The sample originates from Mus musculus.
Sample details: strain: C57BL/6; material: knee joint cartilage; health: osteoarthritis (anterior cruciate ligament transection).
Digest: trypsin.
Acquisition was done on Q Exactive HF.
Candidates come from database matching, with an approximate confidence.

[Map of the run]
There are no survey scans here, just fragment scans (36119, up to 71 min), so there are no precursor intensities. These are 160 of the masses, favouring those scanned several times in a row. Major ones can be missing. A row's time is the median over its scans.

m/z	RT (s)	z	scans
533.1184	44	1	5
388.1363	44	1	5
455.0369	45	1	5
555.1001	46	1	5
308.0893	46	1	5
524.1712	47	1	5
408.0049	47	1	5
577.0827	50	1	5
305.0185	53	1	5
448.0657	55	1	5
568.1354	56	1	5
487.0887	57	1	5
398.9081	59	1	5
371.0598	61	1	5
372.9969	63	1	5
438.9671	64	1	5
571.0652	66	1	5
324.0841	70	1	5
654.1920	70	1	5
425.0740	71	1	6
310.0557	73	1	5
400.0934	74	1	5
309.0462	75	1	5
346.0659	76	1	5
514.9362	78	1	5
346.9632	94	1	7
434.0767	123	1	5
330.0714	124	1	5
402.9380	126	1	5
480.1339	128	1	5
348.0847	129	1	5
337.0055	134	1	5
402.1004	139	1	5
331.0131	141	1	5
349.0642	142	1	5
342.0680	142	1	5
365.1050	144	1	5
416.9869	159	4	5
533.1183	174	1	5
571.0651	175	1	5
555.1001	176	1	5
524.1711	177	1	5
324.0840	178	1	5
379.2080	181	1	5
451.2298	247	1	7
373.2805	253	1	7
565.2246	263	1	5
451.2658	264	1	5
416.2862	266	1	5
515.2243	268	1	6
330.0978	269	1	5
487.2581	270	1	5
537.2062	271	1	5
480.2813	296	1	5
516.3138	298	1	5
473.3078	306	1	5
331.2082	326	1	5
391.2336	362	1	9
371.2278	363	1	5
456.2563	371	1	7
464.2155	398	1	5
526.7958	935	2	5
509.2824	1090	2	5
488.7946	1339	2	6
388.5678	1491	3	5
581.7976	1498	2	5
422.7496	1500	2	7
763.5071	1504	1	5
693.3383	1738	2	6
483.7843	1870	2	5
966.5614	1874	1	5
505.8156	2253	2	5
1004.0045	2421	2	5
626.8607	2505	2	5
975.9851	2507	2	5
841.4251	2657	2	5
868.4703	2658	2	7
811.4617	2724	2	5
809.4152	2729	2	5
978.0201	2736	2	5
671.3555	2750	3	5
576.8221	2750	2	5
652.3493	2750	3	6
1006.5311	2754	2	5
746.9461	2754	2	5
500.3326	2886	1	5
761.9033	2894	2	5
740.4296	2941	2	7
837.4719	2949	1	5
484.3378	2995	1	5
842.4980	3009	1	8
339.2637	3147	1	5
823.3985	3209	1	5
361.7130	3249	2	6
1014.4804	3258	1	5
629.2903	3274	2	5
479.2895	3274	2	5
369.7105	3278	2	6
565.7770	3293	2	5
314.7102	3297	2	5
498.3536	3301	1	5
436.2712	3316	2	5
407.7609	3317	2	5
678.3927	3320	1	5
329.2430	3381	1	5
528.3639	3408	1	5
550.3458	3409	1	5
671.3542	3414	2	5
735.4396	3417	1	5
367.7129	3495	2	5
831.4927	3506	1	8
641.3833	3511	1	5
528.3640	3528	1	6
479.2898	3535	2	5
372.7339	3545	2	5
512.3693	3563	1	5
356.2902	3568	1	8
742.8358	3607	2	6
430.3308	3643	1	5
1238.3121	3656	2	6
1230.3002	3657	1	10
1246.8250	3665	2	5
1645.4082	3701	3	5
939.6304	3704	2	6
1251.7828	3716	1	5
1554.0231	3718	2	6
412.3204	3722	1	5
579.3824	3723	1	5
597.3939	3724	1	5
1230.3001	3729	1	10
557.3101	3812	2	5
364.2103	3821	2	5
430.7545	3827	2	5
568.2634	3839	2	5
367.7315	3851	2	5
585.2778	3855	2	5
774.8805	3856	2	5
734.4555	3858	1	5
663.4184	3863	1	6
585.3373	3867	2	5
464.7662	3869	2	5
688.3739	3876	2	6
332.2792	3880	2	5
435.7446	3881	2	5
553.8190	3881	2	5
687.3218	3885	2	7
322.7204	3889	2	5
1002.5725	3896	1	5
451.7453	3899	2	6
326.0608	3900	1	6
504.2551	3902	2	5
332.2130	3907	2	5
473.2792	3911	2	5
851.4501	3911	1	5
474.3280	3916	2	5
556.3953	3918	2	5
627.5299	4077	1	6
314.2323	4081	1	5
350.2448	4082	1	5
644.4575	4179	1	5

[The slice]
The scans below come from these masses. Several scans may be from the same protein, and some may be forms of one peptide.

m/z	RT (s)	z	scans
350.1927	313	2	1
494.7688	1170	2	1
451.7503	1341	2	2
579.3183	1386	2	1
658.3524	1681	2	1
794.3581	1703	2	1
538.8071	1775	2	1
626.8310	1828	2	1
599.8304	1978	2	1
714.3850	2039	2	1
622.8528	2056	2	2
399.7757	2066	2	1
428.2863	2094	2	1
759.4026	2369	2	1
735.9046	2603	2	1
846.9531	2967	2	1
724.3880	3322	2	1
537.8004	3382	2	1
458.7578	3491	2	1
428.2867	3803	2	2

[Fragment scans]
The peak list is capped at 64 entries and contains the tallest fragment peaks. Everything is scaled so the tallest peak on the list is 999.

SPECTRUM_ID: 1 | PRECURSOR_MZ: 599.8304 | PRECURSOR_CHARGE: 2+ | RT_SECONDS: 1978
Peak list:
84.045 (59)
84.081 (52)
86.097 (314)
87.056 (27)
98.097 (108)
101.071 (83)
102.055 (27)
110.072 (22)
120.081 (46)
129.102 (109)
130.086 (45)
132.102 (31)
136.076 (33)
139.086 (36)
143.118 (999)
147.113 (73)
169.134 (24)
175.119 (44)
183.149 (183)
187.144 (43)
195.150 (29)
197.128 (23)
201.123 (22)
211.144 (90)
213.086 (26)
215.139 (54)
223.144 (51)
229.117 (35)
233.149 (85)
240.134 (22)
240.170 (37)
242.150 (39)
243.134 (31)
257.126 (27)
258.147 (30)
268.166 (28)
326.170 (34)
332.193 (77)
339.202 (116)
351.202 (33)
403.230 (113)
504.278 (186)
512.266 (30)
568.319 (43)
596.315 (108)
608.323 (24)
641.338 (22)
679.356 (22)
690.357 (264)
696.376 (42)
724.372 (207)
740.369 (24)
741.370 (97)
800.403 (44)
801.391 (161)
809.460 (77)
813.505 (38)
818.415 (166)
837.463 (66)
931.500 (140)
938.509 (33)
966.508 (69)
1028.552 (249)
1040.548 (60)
Leading candidate: [+57.0215]-LPLQWTAGQK (confidence 90%)
From: CD177 antigen (Cd177, Q8R2S8)
What each peak is: y1 (147.113), y3 (332.193), y4 (403.230), y5 (504.278), y6 (690.357), y7 (818.415), y8 (931.500), y9 (1028.552), b2 (268.166), y1-H2O (129.102), y1-NH3 (130.086), y2-NH3 (258.147), y7-H2O (800.403), y7-NH3 (801.391), a1 (143.118), a2 (240.170), int PL-CO (183.149), int PL (211.144), int LQ (242.150), int AGQ (257.126), int PLQ (339.202), imm(Q-NH3) (84.045), imm(K-NH3) (84.081), imm(L/I) (86.097), imm(Q) (101.071)

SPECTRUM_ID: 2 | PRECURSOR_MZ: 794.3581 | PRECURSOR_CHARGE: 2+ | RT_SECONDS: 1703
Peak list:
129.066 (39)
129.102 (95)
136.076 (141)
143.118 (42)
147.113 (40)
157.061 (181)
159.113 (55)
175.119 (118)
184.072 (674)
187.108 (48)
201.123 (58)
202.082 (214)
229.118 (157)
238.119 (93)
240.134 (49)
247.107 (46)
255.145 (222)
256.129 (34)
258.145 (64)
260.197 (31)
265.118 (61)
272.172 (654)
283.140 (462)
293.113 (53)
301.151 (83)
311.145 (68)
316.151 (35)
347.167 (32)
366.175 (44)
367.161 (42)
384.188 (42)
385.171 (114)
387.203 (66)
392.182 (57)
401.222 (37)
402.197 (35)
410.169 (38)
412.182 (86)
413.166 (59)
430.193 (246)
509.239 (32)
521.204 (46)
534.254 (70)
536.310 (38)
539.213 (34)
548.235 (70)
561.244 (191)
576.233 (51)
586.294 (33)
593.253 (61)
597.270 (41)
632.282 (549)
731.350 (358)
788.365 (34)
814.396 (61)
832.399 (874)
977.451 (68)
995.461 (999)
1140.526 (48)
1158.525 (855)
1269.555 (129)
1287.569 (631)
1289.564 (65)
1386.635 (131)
Leading candidate: [+57.0215]-GSVEYYTVAC[+57.0215]EPR (confidence 60%)
From: Ear6 protein (Ear6, Q923L7), if the peptide is right
What each peak is: y1 (175.119), y2 (272.172), y4 (561.244), y5 (632.282), y6 (731.350), y6++ (366.175), y7 (832.399), y8 (995.461), y9 (1158.525), y10 (1287.569), y11 (1386.635), b2 (202.082), b3 (301.151), b4 (430.193), b5 (593.253), y2-NH3 (255.145), y3-NH3 (384.188), y8-H2O (977.451), y10-H2O (1269.555), b2-H2O (184.072), b3-H2O (283.140), b4-H2O (412.182), a4 (402.197), int SV-CO (159.113), int SV (187.108), int TV (201.123), int VE (229.118), int YT-H2O (247.107), int YT (265.118), int EY (293.113), int SVE (316.151), int VEY (392.182), imm(Y) (136.076)

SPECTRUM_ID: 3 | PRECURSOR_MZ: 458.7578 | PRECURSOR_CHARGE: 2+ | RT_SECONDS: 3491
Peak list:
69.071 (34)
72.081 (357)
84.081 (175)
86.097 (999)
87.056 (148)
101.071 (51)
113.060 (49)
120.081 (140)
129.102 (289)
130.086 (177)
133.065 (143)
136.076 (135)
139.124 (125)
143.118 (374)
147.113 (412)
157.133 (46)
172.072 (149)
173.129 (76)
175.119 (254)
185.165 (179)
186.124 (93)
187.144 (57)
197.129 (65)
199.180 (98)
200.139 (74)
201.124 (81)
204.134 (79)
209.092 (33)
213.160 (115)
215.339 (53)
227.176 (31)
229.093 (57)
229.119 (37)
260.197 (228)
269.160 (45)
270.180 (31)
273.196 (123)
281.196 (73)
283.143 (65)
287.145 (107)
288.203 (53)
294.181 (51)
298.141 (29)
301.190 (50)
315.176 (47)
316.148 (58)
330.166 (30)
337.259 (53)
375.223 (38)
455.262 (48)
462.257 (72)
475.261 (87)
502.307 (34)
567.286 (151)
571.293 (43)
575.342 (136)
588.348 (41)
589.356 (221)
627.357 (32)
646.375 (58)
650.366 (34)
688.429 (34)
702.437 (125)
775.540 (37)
Leading candidate: [+57.0215]-GGGIISDLK (confidence 70%)
From: CD177 antigen (Cd177, Q8R2S8), if the peptide is right
What each peak is: y1 (147.113), y2 (260.197), y3 (375.223), y4 (462.257), y5 (575.342), y6 (688.429), b2 (172.072), b3 (229.093), b5 (455.262), y1-H2O (129.102), y1-NH3 (130.086), a1 (87.056), int ISD-H2O (298.141), int ISD (316.148), imm(K-NH3) (84.081), imm(L/I) (86.097)

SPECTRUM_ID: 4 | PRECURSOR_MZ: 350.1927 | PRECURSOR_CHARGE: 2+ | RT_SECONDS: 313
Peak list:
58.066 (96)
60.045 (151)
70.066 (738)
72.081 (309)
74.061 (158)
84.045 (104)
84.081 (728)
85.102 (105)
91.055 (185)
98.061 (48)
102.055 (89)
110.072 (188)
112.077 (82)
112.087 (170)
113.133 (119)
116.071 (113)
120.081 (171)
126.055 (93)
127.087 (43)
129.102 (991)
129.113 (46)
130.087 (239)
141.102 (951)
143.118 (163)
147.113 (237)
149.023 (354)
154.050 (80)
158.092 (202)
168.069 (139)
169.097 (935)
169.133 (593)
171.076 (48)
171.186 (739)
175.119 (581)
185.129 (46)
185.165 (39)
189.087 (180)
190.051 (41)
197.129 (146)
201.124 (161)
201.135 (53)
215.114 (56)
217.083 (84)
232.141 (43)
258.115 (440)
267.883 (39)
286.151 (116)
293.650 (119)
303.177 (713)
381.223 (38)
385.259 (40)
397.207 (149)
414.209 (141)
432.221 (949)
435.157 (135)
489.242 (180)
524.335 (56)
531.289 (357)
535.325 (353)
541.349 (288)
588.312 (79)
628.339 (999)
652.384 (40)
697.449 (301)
Leading candidate: APLDAGR (confidence 60%)
From: Glutamyl-tRNA(Gln) amidotransferase subunit C, mitochondrial (Gatc, Q8CBY0), if the peptide is right
What each peak is: y1 (175.119), y2 (232.141), y3 (303.177), y5 (531.289), y6 (628.339), b2 (169.097), b4 (397.207), y1-NH3 (158.092), y2-NH3 (215.114), y3-NH3 (286.151), a2 (141.102), imm(P) (70.066), imm(R-NH3) (112.087), imm(R) (129.113)

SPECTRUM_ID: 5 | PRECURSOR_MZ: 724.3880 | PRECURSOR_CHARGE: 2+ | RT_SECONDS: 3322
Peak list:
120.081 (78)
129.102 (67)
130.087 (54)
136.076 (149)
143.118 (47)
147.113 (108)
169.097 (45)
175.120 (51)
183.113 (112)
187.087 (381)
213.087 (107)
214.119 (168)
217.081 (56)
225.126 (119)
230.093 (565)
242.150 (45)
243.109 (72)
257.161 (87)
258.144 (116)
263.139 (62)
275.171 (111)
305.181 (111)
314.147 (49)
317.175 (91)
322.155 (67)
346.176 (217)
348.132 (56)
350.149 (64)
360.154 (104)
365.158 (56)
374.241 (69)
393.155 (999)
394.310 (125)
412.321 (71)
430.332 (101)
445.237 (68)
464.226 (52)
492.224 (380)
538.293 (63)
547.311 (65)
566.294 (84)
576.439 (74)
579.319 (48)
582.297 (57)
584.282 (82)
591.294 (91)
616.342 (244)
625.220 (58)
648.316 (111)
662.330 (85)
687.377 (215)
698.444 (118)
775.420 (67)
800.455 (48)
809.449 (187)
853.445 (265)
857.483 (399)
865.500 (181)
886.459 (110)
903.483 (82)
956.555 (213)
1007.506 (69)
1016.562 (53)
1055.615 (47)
Leading candidate: [+43.0058]-WYVVGLAGNAVQK (confidence 90%)
From: Neutrophil gelatinase-associated lipocalin (Lcn2, P11672)
What each peak is: y1 (147.113), y2 (275.171), y3 (374.241), y6 (616.342), y7 (687.377), y8 (800.455), y9 (857.483), y10 (956.555), y11 (1055.615), b1 (230.093), b2 (393.155), b3 (492.224), b4 (591.294), b5 (648.316), y1-H2O (129.102), y1-NH3 (130.087), y2-H2O (257.161), y2-NH3 (258.144), a2 (365.158), a3 (464.226), int GLA (242.150), int AGN (243.109), int YV (263.139), int AGNA (314.147), imm(Y) (136.076)

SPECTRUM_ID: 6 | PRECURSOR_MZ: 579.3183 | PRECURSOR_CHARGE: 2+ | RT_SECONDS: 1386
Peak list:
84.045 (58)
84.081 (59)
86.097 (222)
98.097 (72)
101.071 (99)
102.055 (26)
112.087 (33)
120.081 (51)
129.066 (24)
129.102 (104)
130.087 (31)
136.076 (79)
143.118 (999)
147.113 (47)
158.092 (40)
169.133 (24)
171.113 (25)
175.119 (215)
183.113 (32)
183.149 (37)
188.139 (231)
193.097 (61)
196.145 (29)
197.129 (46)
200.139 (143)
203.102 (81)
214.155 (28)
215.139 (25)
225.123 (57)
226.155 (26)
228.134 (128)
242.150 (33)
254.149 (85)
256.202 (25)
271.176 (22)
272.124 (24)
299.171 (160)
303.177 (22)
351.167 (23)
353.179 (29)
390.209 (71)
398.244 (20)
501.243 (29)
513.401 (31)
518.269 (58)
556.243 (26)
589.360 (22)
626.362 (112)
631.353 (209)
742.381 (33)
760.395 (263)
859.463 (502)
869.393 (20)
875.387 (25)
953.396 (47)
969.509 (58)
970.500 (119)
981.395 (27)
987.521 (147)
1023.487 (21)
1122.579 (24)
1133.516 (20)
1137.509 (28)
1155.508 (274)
Leading candidate: [+57.0215]-IQVELQSGAR (confidence 85%)
From: Serine protease HTRA4 (Htra4, A2RT60)
What each peak is: y1 (175.119), y3 (303.177), y4 (390.209), y5 (518.269), y6 (631.353), y7 (760.395), y8 (859.463), y9 (987.521), b1 (171.113), b2 (299.171), b3 (398.244), y1-NH3 (158.092), y5-NH3 (501.243), y7-H2O (742.381), y9-H2O (969.509), y9-NH3 (970.500), a1 (143.118), a2 (271.176), int GA (129.066), int QV-CO (200.139), int LQ-CO (214.155), int QV (228.134), int LQ (242.150), imm(E-H2O) (84.045), imm(L/I) (86.097), imm(Q) (101.071), imm(E) (102.055), imm(R-NH3) (112.087)

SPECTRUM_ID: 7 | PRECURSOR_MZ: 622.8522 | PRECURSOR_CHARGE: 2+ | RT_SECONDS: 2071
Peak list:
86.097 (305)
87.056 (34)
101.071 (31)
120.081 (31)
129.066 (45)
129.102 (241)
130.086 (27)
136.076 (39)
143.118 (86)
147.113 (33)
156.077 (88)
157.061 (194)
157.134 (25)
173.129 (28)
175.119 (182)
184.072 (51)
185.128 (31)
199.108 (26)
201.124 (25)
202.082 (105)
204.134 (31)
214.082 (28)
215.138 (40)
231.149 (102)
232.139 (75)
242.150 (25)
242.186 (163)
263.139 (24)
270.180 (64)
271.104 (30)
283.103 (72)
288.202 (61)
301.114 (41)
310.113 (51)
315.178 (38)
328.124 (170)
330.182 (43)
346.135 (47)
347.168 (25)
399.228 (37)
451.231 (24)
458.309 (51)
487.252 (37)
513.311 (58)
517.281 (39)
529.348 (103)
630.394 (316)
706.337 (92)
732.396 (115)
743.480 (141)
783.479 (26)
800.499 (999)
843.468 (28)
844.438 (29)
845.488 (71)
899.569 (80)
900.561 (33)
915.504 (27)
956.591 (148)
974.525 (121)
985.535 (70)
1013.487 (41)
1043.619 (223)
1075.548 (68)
Leading candidate: [+57.0215]-GSSGVGLTAAVLR (confidence 70%)
From: DNA replication licensing factor MCM7 (Mcm7, Q61881), if the peptide is right
What each peak is: y1 (175.119), y2 (288.202), y4 (458.309), y5 (529.348), y6 (630.394), y7 (743.480), y8 (800.499), y9 (899.569), y10 (956.591), y11 (1043.619), b2 (202.082), b4 (346.135), y8-NH3 (783.479), y11-H2O++ (513.311), b2-H2O (184.072), b3-H2O (271.104), b4-H2O (328.124), a1 (87.056), int LT (215.138), int AAV (242.150), int VGL (270.180), imm(L/I) (86.097)

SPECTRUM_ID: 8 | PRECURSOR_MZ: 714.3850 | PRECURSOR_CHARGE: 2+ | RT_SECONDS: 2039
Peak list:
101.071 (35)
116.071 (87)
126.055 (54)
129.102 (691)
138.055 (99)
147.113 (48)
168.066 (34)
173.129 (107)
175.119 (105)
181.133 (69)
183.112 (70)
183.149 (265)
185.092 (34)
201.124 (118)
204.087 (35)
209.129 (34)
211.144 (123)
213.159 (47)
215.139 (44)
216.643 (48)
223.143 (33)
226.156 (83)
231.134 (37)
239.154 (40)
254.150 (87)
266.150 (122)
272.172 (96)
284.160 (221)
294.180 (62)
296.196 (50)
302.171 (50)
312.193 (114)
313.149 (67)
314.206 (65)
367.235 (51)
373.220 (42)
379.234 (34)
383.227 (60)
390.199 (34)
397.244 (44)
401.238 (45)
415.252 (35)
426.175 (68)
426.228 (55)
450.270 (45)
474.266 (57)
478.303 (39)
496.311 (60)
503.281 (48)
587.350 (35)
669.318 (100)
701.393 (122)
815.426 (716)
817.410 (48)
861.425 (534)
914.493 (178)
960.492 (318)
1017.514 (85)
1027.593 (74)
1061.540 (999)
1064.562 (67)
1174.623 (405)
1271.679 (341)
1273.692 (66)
Leading candidate: [+57.0215]-VPITVC[+57.0215]NLTTPR (confidence 85%)
From: Ear6 protein (Ear6, Q923L7)
What each peak is: y1 (175.119), y2 (272.172), y3 (373.220), y4 (474.266), y5 (587.350), y6 (701.393), y7 (861.425), y8 (960.492), y9 (1061.540), y10 (1174.623), y11 (1271.679), b2 (254.150), b3 (367.235), b4-H2O (450.270), a1 (129.102), a2 (226.156), int TV-CO (173.129), int TV-H2O (183.112), int PI-CO (183.149), int TV (201.124), int PI (211.144), int IT (215.139), int PIT-H2O (294.180), int ITV-H2O (296.196), int PIT (312.193), int ITV (314.206)

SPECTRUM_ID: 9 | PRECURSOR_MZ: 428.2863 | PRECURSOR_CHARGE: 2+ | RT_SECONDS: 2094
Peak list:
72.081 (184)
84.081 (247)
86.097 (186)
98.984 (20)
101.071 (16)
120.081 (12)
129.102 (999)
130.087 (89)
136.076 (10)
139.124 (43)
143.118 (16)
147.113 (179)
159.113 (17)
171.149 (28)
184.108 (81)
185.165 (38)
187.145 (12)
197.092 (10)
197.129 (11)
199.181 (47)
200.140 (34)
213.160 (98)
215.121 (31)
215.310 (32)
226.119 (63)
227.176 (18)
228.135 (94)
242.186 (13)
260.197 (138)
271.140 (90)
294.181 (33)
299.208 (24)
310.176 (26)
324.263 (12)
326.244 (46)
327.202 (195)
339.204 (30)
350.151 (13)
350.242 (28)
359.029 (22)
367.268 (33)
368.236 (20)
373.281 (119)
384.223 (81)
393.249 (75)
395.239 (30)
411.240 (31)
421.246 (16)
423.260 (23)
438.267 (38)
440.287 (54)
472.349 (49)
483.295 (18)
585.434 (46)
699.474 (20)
Leading candidate: [+57.0215]-VNLVIIK (confidence 90%)
From: CD177 antigen (Cd177, Q8R2S8)
What each peak is: y1 (147.113), y2 (260.197), y3 (373.281), y4 (472.349), y5 (585.434), y6 (699.474), y6++ (350.242), b2 (271.140), b3 (384.223), b4 (483.295), y1-NH3 (130.087), y2-H2O (242.186), a1 (129.102), int LV-CO (185.165), int II-CO (199.181), int NL-CO (200.140), int LV (213.160), int II (227.176), int NL (228.135), int LVI (326.244), int NLV (327.202), int NLVI (440.287), imm(V) (72.081), imm(K-NH3) (84.081), imm(L/I) (86.097)

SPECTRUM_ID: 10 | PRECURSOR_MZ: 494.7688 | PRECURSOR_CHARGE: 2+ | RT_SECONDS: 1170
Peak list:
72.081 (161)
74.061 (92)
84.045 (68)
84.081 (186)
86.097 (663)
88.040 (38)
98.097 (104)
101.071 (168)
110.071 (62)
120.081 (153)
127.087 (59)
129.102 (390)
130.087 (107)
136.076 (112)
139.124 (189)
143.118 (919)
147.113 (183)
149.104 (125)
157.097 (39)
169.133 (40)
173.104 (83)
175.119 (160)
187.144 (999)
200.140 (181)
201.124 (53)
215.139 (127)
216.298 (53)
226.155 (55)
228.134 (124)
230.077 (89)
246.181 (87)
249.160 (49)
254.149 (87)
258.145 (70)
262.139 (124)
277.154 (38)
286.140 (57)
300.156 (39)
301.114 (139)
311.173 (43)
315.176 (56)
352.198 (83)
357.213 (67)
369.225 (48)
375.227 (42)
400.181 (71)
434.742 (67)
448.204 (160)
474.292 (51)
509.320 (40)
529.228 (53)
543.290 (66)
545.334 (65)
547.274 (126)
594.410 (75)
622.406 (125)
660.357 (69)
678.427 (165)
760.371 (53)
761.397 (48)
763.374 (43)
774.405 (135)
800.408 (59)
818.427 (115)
Leading candidate: [+57.0215]-IGTLVGEDK (confidence 85%)
From: NADH dehydrogenase [ubiquinone] 1 alpha subcomplex subunit 12 (Ndufa12, Q7TMF3)
What each peak is: y1 (147.113), y2 (262.139), y4 (448.204), y5 (547.274), y6 (660.357), y7 (761.397), y8 (818.427), b2 (228.134), y1-H2O (129.102), y1-NH3 (130.087), y8-H2O (800.408), b3-H2O (311.173), a1 (143.118), a2 (200.140), int VGE (286.140), imm(V) (72.081), imm(T) (74.061), imm(E-H2O) (84.045), imm(K-NH3) (84.081), imm(L/I) (86.097), imm(D) (88.040)

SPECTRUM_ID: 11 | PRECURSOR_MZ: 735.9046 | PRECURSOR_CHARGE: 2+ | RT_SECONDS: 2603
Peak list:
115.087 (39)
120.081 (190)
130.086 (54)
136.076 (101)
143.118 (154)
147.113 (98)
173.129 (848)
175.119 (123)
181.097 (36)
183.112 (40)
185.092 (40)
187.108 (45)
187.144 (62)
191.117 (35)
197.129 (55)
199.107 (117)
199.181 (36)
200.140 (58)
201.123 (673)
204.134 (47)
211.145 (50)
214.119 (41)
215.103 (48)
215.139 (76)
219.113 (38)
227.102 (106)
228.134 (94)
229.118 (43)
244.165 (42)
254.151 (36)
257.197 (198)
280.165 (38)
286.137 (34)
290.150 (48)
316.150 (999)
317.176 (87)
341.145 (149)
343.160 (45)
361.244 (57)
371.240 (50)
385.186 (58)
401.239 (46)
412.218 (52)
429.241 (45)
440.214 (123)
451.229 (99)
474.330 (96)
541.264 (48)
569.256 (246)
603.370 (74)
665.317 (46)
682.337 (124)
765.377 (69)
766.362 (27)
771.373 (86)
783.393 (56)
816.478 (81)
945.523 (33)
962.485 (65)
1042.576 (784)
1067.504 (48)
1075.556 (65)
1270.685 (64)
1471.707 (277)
Leading candidate: TVDIPENVEITLK (confidence 99%)
From: Large ribosomal subunit protein uL6 (Rpl9, P51410)
What each peak is: y1 (147.113), y3 (361.244), y4 (474.330), y5 (603.370), y7 (816.478), y8 (945.523), y9 (1042.576), y11 (1270.685), b2 (201.123), b3 (316.150), y1-NH3 (130.086), b2-H2O (183.112), a2 (173.129), int VD-CO (187.108), int IT-CO (187.144), int IT-H2O (197.129), int PE-CO (199.107), int IP (211.145), int NV (214.119), int VD (215.103), int IT (215.139), int PE (227.102), int DI (229.118), int PEN (341.145), int ENV (343.160), int PENV (440.214), int PENVE (569.256), int PENVEI (682.337)

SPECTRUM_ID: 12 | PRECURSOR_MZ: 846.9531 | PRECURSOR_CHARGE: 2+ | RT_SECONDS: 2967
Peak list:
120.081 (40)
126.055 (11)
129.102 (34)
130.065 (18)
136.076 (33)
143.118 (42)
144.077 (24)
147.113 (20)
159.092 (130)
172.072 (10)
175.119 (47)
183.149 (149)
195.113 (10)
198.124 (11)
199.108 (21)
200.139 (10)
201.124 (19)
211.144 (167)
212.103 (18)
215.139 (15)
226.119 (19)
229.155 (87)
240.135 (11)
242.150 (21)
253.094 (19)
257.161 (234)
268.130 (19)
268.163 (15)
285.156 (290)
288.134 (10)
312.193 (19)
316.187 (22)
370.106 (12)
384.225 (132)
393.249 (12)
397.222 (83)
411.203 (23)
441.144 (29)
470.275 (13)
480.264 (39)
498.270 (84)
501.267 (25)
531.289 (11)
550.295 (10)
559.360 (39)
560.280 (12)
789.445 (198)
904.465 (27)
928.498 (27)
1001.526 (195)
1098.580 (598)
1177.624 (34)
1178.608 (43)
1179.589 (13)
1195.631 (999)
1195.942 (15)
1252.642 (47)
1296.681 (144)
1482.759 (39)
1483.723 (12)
Leading candidate: PLWTPPPDTELGTLR (confidence 99%)
From: CD177 antigen (Cd177, Q8R2S8)
What each peak is: y1 (175.119), y5 (559.360), y9 (1001.526), y9++ (501.267), y10 (1098.580), y11 (1195.631), y12 (1296.681), y13 (1482.759), b2 (211.144), b3 (397.222), b4 (498.270), b8 (904.465), y11-H2O (1177.624), y11-NH3 (1178.608), b4-H2O (480.264), a2 (183.149), a4 (470.275), int PP (195.113), int TP (199.108), int TL (215.139), int WT (288.134), imm(W) (159.092)

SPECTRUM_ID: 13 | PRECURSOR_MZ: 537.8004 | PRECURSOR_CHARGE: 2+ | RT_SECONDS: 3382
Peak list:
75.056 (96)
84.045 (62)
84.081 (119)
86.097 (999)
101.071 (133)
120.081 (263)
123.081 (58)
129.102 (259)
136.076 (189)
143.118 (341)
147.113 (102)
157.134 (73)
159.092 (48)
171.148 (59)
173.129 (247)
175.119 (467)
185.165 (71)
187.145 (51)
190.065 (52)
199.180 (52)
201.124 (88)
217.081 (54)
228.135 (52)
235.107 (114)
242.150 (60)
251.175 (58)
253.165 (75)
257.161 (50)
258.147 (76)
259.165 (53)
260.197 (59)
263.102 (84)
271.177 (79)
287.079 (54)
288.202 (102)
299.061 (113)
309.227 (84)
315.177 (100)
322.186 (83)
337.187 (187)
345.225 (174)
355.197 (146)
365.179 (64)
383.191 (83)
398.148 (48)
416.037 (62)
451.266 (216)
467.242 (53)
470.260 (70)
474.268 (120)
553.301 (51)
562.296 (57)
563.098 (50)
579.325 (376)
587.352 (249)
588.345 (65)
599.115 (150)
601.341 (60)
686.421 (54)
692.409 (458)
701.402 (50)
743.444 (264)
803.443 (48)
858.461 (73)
Leading candidate: [-17.0265]-QASILQYLR (confidence 99%)
From: Coagulation factor IX (F9, P16294)
What each peak is: y1 (175.119), y2 (288.202), y3 (451.266), y4 (579.325), y5 (692.409), b4 (383.191), y2-NH3 (271.177), y4-NH3 (562.296), b4-H2O (365.179), a1 (84.045), a4 (355.197), imm(L/I) (86.097), imm(Q) (101.071), imm(Y) (136.076)

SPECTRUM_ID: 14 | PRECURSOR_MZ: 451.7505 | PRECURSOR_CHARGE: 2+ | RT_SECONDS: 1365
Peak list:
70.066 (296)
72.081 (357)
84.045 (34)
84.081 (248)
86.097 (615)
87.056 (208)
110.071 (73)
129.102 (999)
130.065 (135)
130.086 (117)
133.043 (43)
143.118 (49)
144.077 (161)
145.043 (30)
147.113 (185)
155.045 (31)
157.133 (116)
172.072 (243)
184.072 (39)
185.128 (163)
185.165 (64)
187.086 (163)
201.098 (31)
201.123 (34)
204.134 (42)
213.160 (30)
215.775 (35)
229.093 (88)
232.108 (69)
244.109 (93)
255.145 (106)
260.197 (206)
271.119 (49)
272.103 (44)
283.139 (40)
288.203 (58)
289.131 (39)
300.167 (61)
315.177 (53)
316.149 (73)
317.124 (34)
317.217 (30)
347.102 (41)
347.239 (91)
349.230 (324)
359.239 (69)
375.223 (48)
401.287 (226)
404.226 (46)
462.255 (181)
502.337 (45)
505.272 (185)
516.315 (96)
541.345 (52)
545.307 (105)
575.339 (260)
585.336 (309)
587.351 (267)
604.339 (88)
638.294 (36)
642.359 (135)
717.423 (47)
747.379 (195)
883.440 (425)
Leading candidate: [+57.0215]-GGGVISDLK (confidence 65%)
From: CD177 antigen (Cd177, Q8R2S8), if the peptide is right
What each peak is: y1 (147.113), y2 (260.197), y3 (375.223), y4 (462.255), y5 (575.339), b2 (172.072), b3 (229.093), y1-H2O (129.102), y1-NH3 (130.086), a1 (87.056), a2 (144.077), a3 (201.098), int ISD (316.149), imm(V) (72.081), imm(K-NH3) (84.081), imm(L/I) (86.097)

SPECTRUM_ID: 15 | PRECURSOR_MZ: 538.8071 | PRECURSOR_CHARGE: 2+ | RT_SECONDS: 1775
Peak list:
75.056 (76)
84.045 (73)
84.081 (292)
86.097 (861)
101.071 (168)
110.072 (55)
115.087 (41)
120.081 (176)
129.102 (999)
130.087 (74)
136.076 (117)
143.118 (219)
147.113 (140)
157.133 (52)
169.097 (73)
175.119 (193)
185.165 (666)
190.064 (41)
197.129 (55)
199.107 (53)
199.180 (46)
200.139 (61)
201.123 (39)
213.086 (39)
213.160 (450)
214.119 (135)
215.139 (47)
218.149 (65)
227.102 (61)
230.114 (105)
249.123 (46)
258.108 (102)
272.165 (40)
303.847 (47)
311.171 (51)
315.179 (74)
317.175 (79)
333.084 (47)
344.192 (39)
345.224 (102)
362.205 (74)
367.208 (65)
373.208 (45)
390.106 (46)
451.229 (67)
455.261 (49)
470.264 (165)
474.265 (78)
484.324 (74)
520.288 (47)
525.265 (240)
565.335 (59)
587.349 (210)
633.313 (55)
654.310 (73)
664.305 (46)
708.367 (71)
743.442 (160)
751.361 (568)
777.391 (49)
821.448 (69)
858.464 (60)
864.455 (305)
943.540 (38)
Leading candidate: [+57.0215]-VGANITFVAK (confidence 40%)
From: Myosin-binding protein C, slow-type (Mybpc1, A0A571BEN1), if the peptide is right
What each peak is: y1 (147.113), y2 (218.149), y5 (565.335), b2 (214.119), y1-NH3 (130.087), y2-H2O (200.139), y2-NH3 (201.123), a1 (129.102), int ITF (362.205), imm(K-NH3) (84.081), imm(L/I) (86.097), imm(F) (120.081)

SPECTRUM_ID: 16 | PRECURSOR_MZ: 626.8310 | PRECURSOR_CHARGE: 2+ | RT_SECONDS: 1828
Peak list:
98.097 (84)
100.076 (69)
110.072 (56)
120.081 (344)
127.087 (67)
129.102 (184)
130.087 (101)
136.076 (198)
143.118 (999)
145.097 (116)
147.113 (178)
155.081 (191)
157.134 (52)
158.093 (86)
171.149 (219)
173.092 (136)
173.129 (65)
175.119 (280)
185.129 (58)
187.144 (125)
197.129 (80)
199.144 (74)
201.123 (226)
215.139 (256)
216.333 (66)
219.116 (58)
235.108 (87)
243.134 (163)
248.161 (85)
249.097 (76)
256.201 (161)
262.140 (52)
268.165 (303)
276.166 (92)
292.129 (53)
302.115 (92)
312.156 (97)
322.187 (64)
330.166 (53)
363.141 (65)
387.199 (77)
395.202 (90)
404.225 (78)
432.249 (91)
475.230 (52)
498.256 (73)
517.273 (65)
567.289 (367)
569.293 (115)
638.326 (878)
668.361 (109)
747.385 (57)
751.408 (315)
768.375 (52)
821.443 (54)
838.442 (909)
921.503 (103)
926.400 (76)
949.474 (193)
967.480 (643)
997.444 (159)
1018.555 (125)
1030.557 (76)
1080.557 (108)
Leading candidate: [+57.0215]-LPGM[+15.9949]LVASYTK (confidence 55%); else [+57.0215]-LP[+15.9949]GMLVASYTK (confidence 10%)
Same sequence; the site is what is uncertain.
From: CD177 antigen (Cd177, Q8R2S8), if the peptide is right
What each peak is for the first candidate: y1 (147.113), y2 (248.161), y4 (498.256), y5 (569.293), y6 (668.361), b2 (268.165), y1-H2O (129.102), y1-NH3 (130.087), y9-CH4SO (921.503), y10-CH4SO (1018.555), a1 (143.118), int PGM[+15.9949] (302.115), imm(Y) (136.076)

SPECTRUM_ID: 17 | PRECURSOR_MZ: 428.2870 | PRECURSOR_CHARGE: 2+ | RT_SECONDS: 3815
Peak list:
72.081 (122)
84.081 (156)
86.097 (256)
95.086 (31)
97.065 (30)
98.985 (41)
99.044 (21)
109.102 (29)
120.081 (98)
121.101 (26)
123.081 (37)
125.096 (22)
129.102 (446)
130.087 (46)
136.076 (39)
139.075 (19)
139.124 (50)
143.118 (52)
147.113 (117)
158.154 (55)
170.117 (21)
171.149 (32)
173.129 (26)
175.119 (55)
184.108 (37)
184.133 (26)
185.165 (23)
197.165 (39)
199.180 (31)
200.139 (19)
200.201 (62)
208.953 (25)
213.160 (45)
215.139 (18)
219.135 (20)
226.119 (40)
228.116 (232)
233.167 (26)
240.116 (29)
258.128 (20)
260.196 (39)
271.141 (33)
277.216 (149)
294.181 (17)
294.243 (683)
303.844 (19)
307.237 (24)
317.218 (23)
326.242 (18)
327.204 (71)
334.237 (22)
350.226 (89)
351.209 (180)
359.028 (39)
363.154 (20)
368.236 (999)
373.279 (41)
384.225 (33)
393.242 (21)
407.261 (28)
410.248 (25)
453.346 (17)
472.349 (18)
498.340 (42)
The same precursor as scan 9, but 29 min later. Recurring here: that scan's b2, b3, y1, y2, y3 and y4.
Leading candidate: [+57.0215]-VNLVIIK (confidence 65%)
From: CD177 antigen (Cd177, Q8R2S8), if the peptide is right
What each peak is: y1 (147.113), y2 (260.196), y3 (373.279), y4 (472.349), b2 (271.141), b3 (384.225), y1-NH3 (130.087), a1 (129.102), int LVI (326.242), int NLV (327.204), imm(V) (72.081), imm(K-NH3) (84.081), imm(L/I) (86.097)

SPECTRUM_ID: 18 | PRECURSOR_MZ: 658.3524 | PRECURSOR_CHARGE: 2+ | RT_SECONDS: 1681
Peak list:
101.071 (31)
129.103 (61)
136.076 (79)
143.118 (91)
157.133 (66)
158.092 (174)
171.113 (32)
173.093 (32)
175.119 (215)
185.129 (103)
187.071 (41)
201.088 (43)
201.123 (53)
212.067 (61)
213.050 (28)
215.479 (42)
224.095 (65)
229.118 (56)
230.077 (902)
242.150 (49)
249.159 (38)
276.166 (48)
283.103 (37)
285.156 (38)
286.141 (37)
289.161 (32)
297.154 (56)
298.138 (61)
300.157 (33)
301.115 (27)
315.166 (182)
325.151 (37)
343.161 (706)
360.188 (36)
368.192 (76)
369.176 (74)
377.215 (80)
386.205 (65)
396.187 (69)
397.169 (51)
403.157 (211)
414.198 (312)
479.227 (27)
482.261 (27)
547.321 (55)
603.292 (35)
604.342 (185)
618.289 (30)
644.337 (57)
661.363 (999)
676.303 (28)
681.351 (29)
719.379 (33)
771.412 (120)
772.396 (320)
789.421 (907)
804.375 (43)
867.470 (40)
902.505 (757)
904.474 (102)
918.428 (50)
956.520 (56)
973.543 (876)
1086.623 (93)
Leading candidate: [+57.0215]-GDIALQGGGLTTR (confidence 55%); else GD[+57.0215]IALQGGGLTTR (confidence 10%)
Same sequence; the site is what is uncertain.
From: CD177 antigen (Cd177, Q8R2S8), if the peptide is right
What each peak is for the first candidate: y1 (175.119), y2 (276.166), y3 (377.215), y5 (547.321), y6 (604.342), y7 (661.363), y8 (789.421), y9 (902.505), y10 (973.543), y11 (1086.623), b2 (230.077), b3 (343.161), b4 (414.198), y1-NH3 (158.092), y3-NH3 (360.188), y7-NH3 (644.337), y8-H2O (771.412), y8-NH3 (772.396), y8-H2O++ (386.205), y10-NH3 (956.520), b2-H2O (212.067), b3-H2O (325.151), b4-H2O (396.187), a3 (315.166), int GL-CO (143.118), int IA-CO (157.133), int GL (171.113), int IA (185.129), int DI-CO (201.123), int DI (229.118), int LQ (242.150), int GGGL (285.156), int DIA (300.157), imm(Q) (101.071)

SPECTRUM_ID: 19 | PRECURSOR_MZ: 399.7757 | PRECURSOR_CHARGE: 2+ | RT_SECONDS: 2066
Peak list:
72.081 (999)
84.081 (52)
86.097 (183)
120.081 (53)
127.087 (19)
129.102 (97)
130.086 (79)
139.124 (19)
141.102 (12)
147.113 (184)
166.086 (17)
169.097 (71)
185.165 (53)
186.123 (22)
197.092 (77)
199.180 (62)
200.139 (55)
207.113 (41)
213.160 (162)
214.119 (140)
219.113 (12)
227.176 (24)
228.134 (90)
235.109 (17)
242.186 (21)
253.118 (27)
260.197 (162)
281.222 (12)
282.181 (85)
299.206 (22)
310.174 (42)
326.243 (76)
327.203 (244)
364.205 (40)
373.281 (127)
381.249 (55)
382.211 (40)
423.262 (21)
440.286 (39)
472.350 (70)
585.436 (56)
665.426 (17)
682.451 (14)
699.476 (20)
Relative to scan 9, this peptide measures about 57.02 Da lighter. Recurring here: that scan's y1, y2, y3, y4, y5 and y6. Moved by the same mass: scan 9's b2 to 214.119, b3 to 327.203.
Leading candidate: VNLVIIK (confidence 99%)
From: CD177 antigen (Cd177, Q8R2S8)
What each peak is: y1 (147.113), y2 (260.197), y3 (373.281), y4 (472.350), y5 (585.436), y6 (699.476), b2 (214.119), b3 (327.203), y1-H2O (129.102), y1-NH3 (130.086), y2-H2O (242.186), y6-NH3 (682.451), b2-NH3 (197.092), b3-NH3 (310.174), a2 (186.123), a3 (299.206), int LV-CO (185.165), int II-CO (199.180), int NL-CO (200.139), int LV (213.160), int II (227.176), int NL (228.134), int LVI (326.243), int NLVI (440.286), imm(V) (72.081), imm(K-NH3) (84.081), imm(L/I) (86.097)

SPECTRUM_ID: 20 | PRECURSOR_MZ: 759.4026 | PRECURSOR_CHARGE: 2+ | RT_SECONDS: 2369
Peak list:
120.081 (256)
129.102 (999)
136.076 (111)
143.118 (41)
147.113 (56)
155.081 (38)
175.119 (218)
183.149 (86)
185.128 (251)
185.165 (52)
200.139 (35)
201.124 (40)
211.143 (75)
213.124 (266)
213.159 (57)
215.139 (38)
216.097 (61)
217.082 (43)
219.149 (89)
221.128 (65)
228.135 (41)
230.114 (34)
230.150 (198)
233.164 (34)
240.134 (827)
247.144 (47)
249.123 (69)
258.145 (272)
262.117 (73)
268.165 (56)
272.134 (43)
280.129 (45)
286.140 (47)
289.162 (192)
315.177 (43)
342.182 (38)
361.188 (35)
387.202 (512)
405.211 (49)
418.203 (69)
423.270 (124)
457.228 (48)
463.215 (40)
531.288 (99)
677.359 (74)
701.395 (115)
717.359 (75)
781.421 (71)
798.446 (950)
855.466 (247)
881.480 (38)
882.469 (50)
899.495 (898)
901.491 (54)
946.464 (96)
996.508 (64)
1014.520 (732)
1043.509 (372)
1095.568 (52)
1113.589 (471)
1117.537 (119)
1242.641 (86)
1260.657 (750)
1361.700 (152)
Leading candidate: [+57.0215]-VTFVDTPGIIENR (confidence 80%)
From: Sarcalumenin (Srl, Q7TQ48), if the peptide is right
What each peak is: y1 (175.119), y2 (289.162), y3 (418.203), y4 (531.288), y6 (701.395), y7 (798.446), y8 (899.495), y9 (1014.520), y10 (1113.589), y11 (1260.657), y12 (1361.700), b2 (258.145), b3 (405.211), y2-NH3 (272.134), y7-NH3 (781.421), y8-H2O (881.480), y8-NH3 (882.469), y9-H2O (996.508), y11-H2O (1242.641), b2-H2O (240.134), b3-H2O (387.202), a1 (129.102), a2 (230.150), int PG (155.081), int DT (217.082), int FV-CO (219.149), int TF-CO (221.128), int FV (247.144), int TF (249.123), int PGI (268.165), int TFVD (463.215), imm(F) (120.081)

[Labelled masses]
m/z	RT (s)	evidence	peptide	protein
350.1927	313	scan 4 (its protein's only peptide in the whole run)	APLDAGR (uncertain)	Gatc, if the peptide is right (rests on one peptide)
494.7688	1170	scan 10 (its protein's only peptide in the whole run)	[+57.0215]-IGTLVGEDK	Ndufa12 (rests on one peptide)
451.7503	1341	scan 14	[+57.0215]-GGGVISDLK (uncertain)	Cd177, if the peptide is right
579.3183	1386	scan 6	[+57.0215]-IQVELQSGAR	Htra4
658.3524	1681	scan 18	[+57.0215]-GDIALQGGGLTTR (uncertain)	Cd177, if the peptide is right
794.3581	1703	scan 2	[+57.0215]-GSVEYYTVAC[+57.0215]EPR (uncertain)	Ear6, if the peptide is right
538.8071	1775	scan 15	[+57.0215]-VGANITFVAK (only a guess)	Mybpc1, if the peptide is right
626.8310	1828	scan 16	[+57.0215]-LPGM[+15.9949]LVASYTK (uncertain)	Cd177, if the peptide is right
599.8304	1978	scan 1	[+57.0215]-LPLQWTAGQK	Cd177
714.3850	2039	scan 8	[+57.0215]-VPITVC[+57.0215]NLTTPR	Ear6
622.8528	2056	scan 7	[+57.0215]-GSSGVGLTAAVLR (uncertain)	Mcm7, if the peptide is right
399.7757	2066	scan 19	VNLVIIK	Cd177
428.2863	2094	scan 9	[+57.0215]-VNLVIIK	Cd177
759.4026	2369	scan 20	[+57.0215]-VTFVDTPGIIENR (uncertain)	Srl, if the peptide is right
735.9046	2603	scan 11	TVDIPENVEITLK	Rpl9
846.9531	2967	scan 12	PLWTPPPDTELGTLR	Cd177
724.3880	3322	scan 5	[+43.0058]-WYVVGLAGNAVQK	Lcn2
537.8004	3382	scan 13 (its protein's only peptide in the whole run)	[-17.0265]-QASILQYLR	F9 (rests on one peptide)
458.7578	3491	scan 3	[+57.0215]-GGGIISDLK (uncertain)	Cd177, if the peptide is right
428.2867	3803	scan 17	[+57.0215]-VNLVIIK (uncertain)	Cd177, if the peptide is right

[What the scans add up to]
- Scans 1, 9, 12 and 19: 3 peptides of CD177 antigen (Cd177, Q8R2S8). These scans cover residues 69-75, 307-321 and 416-425 of its 817 residues. Scans 3, 14, 16, 17 and 18 may belong here too.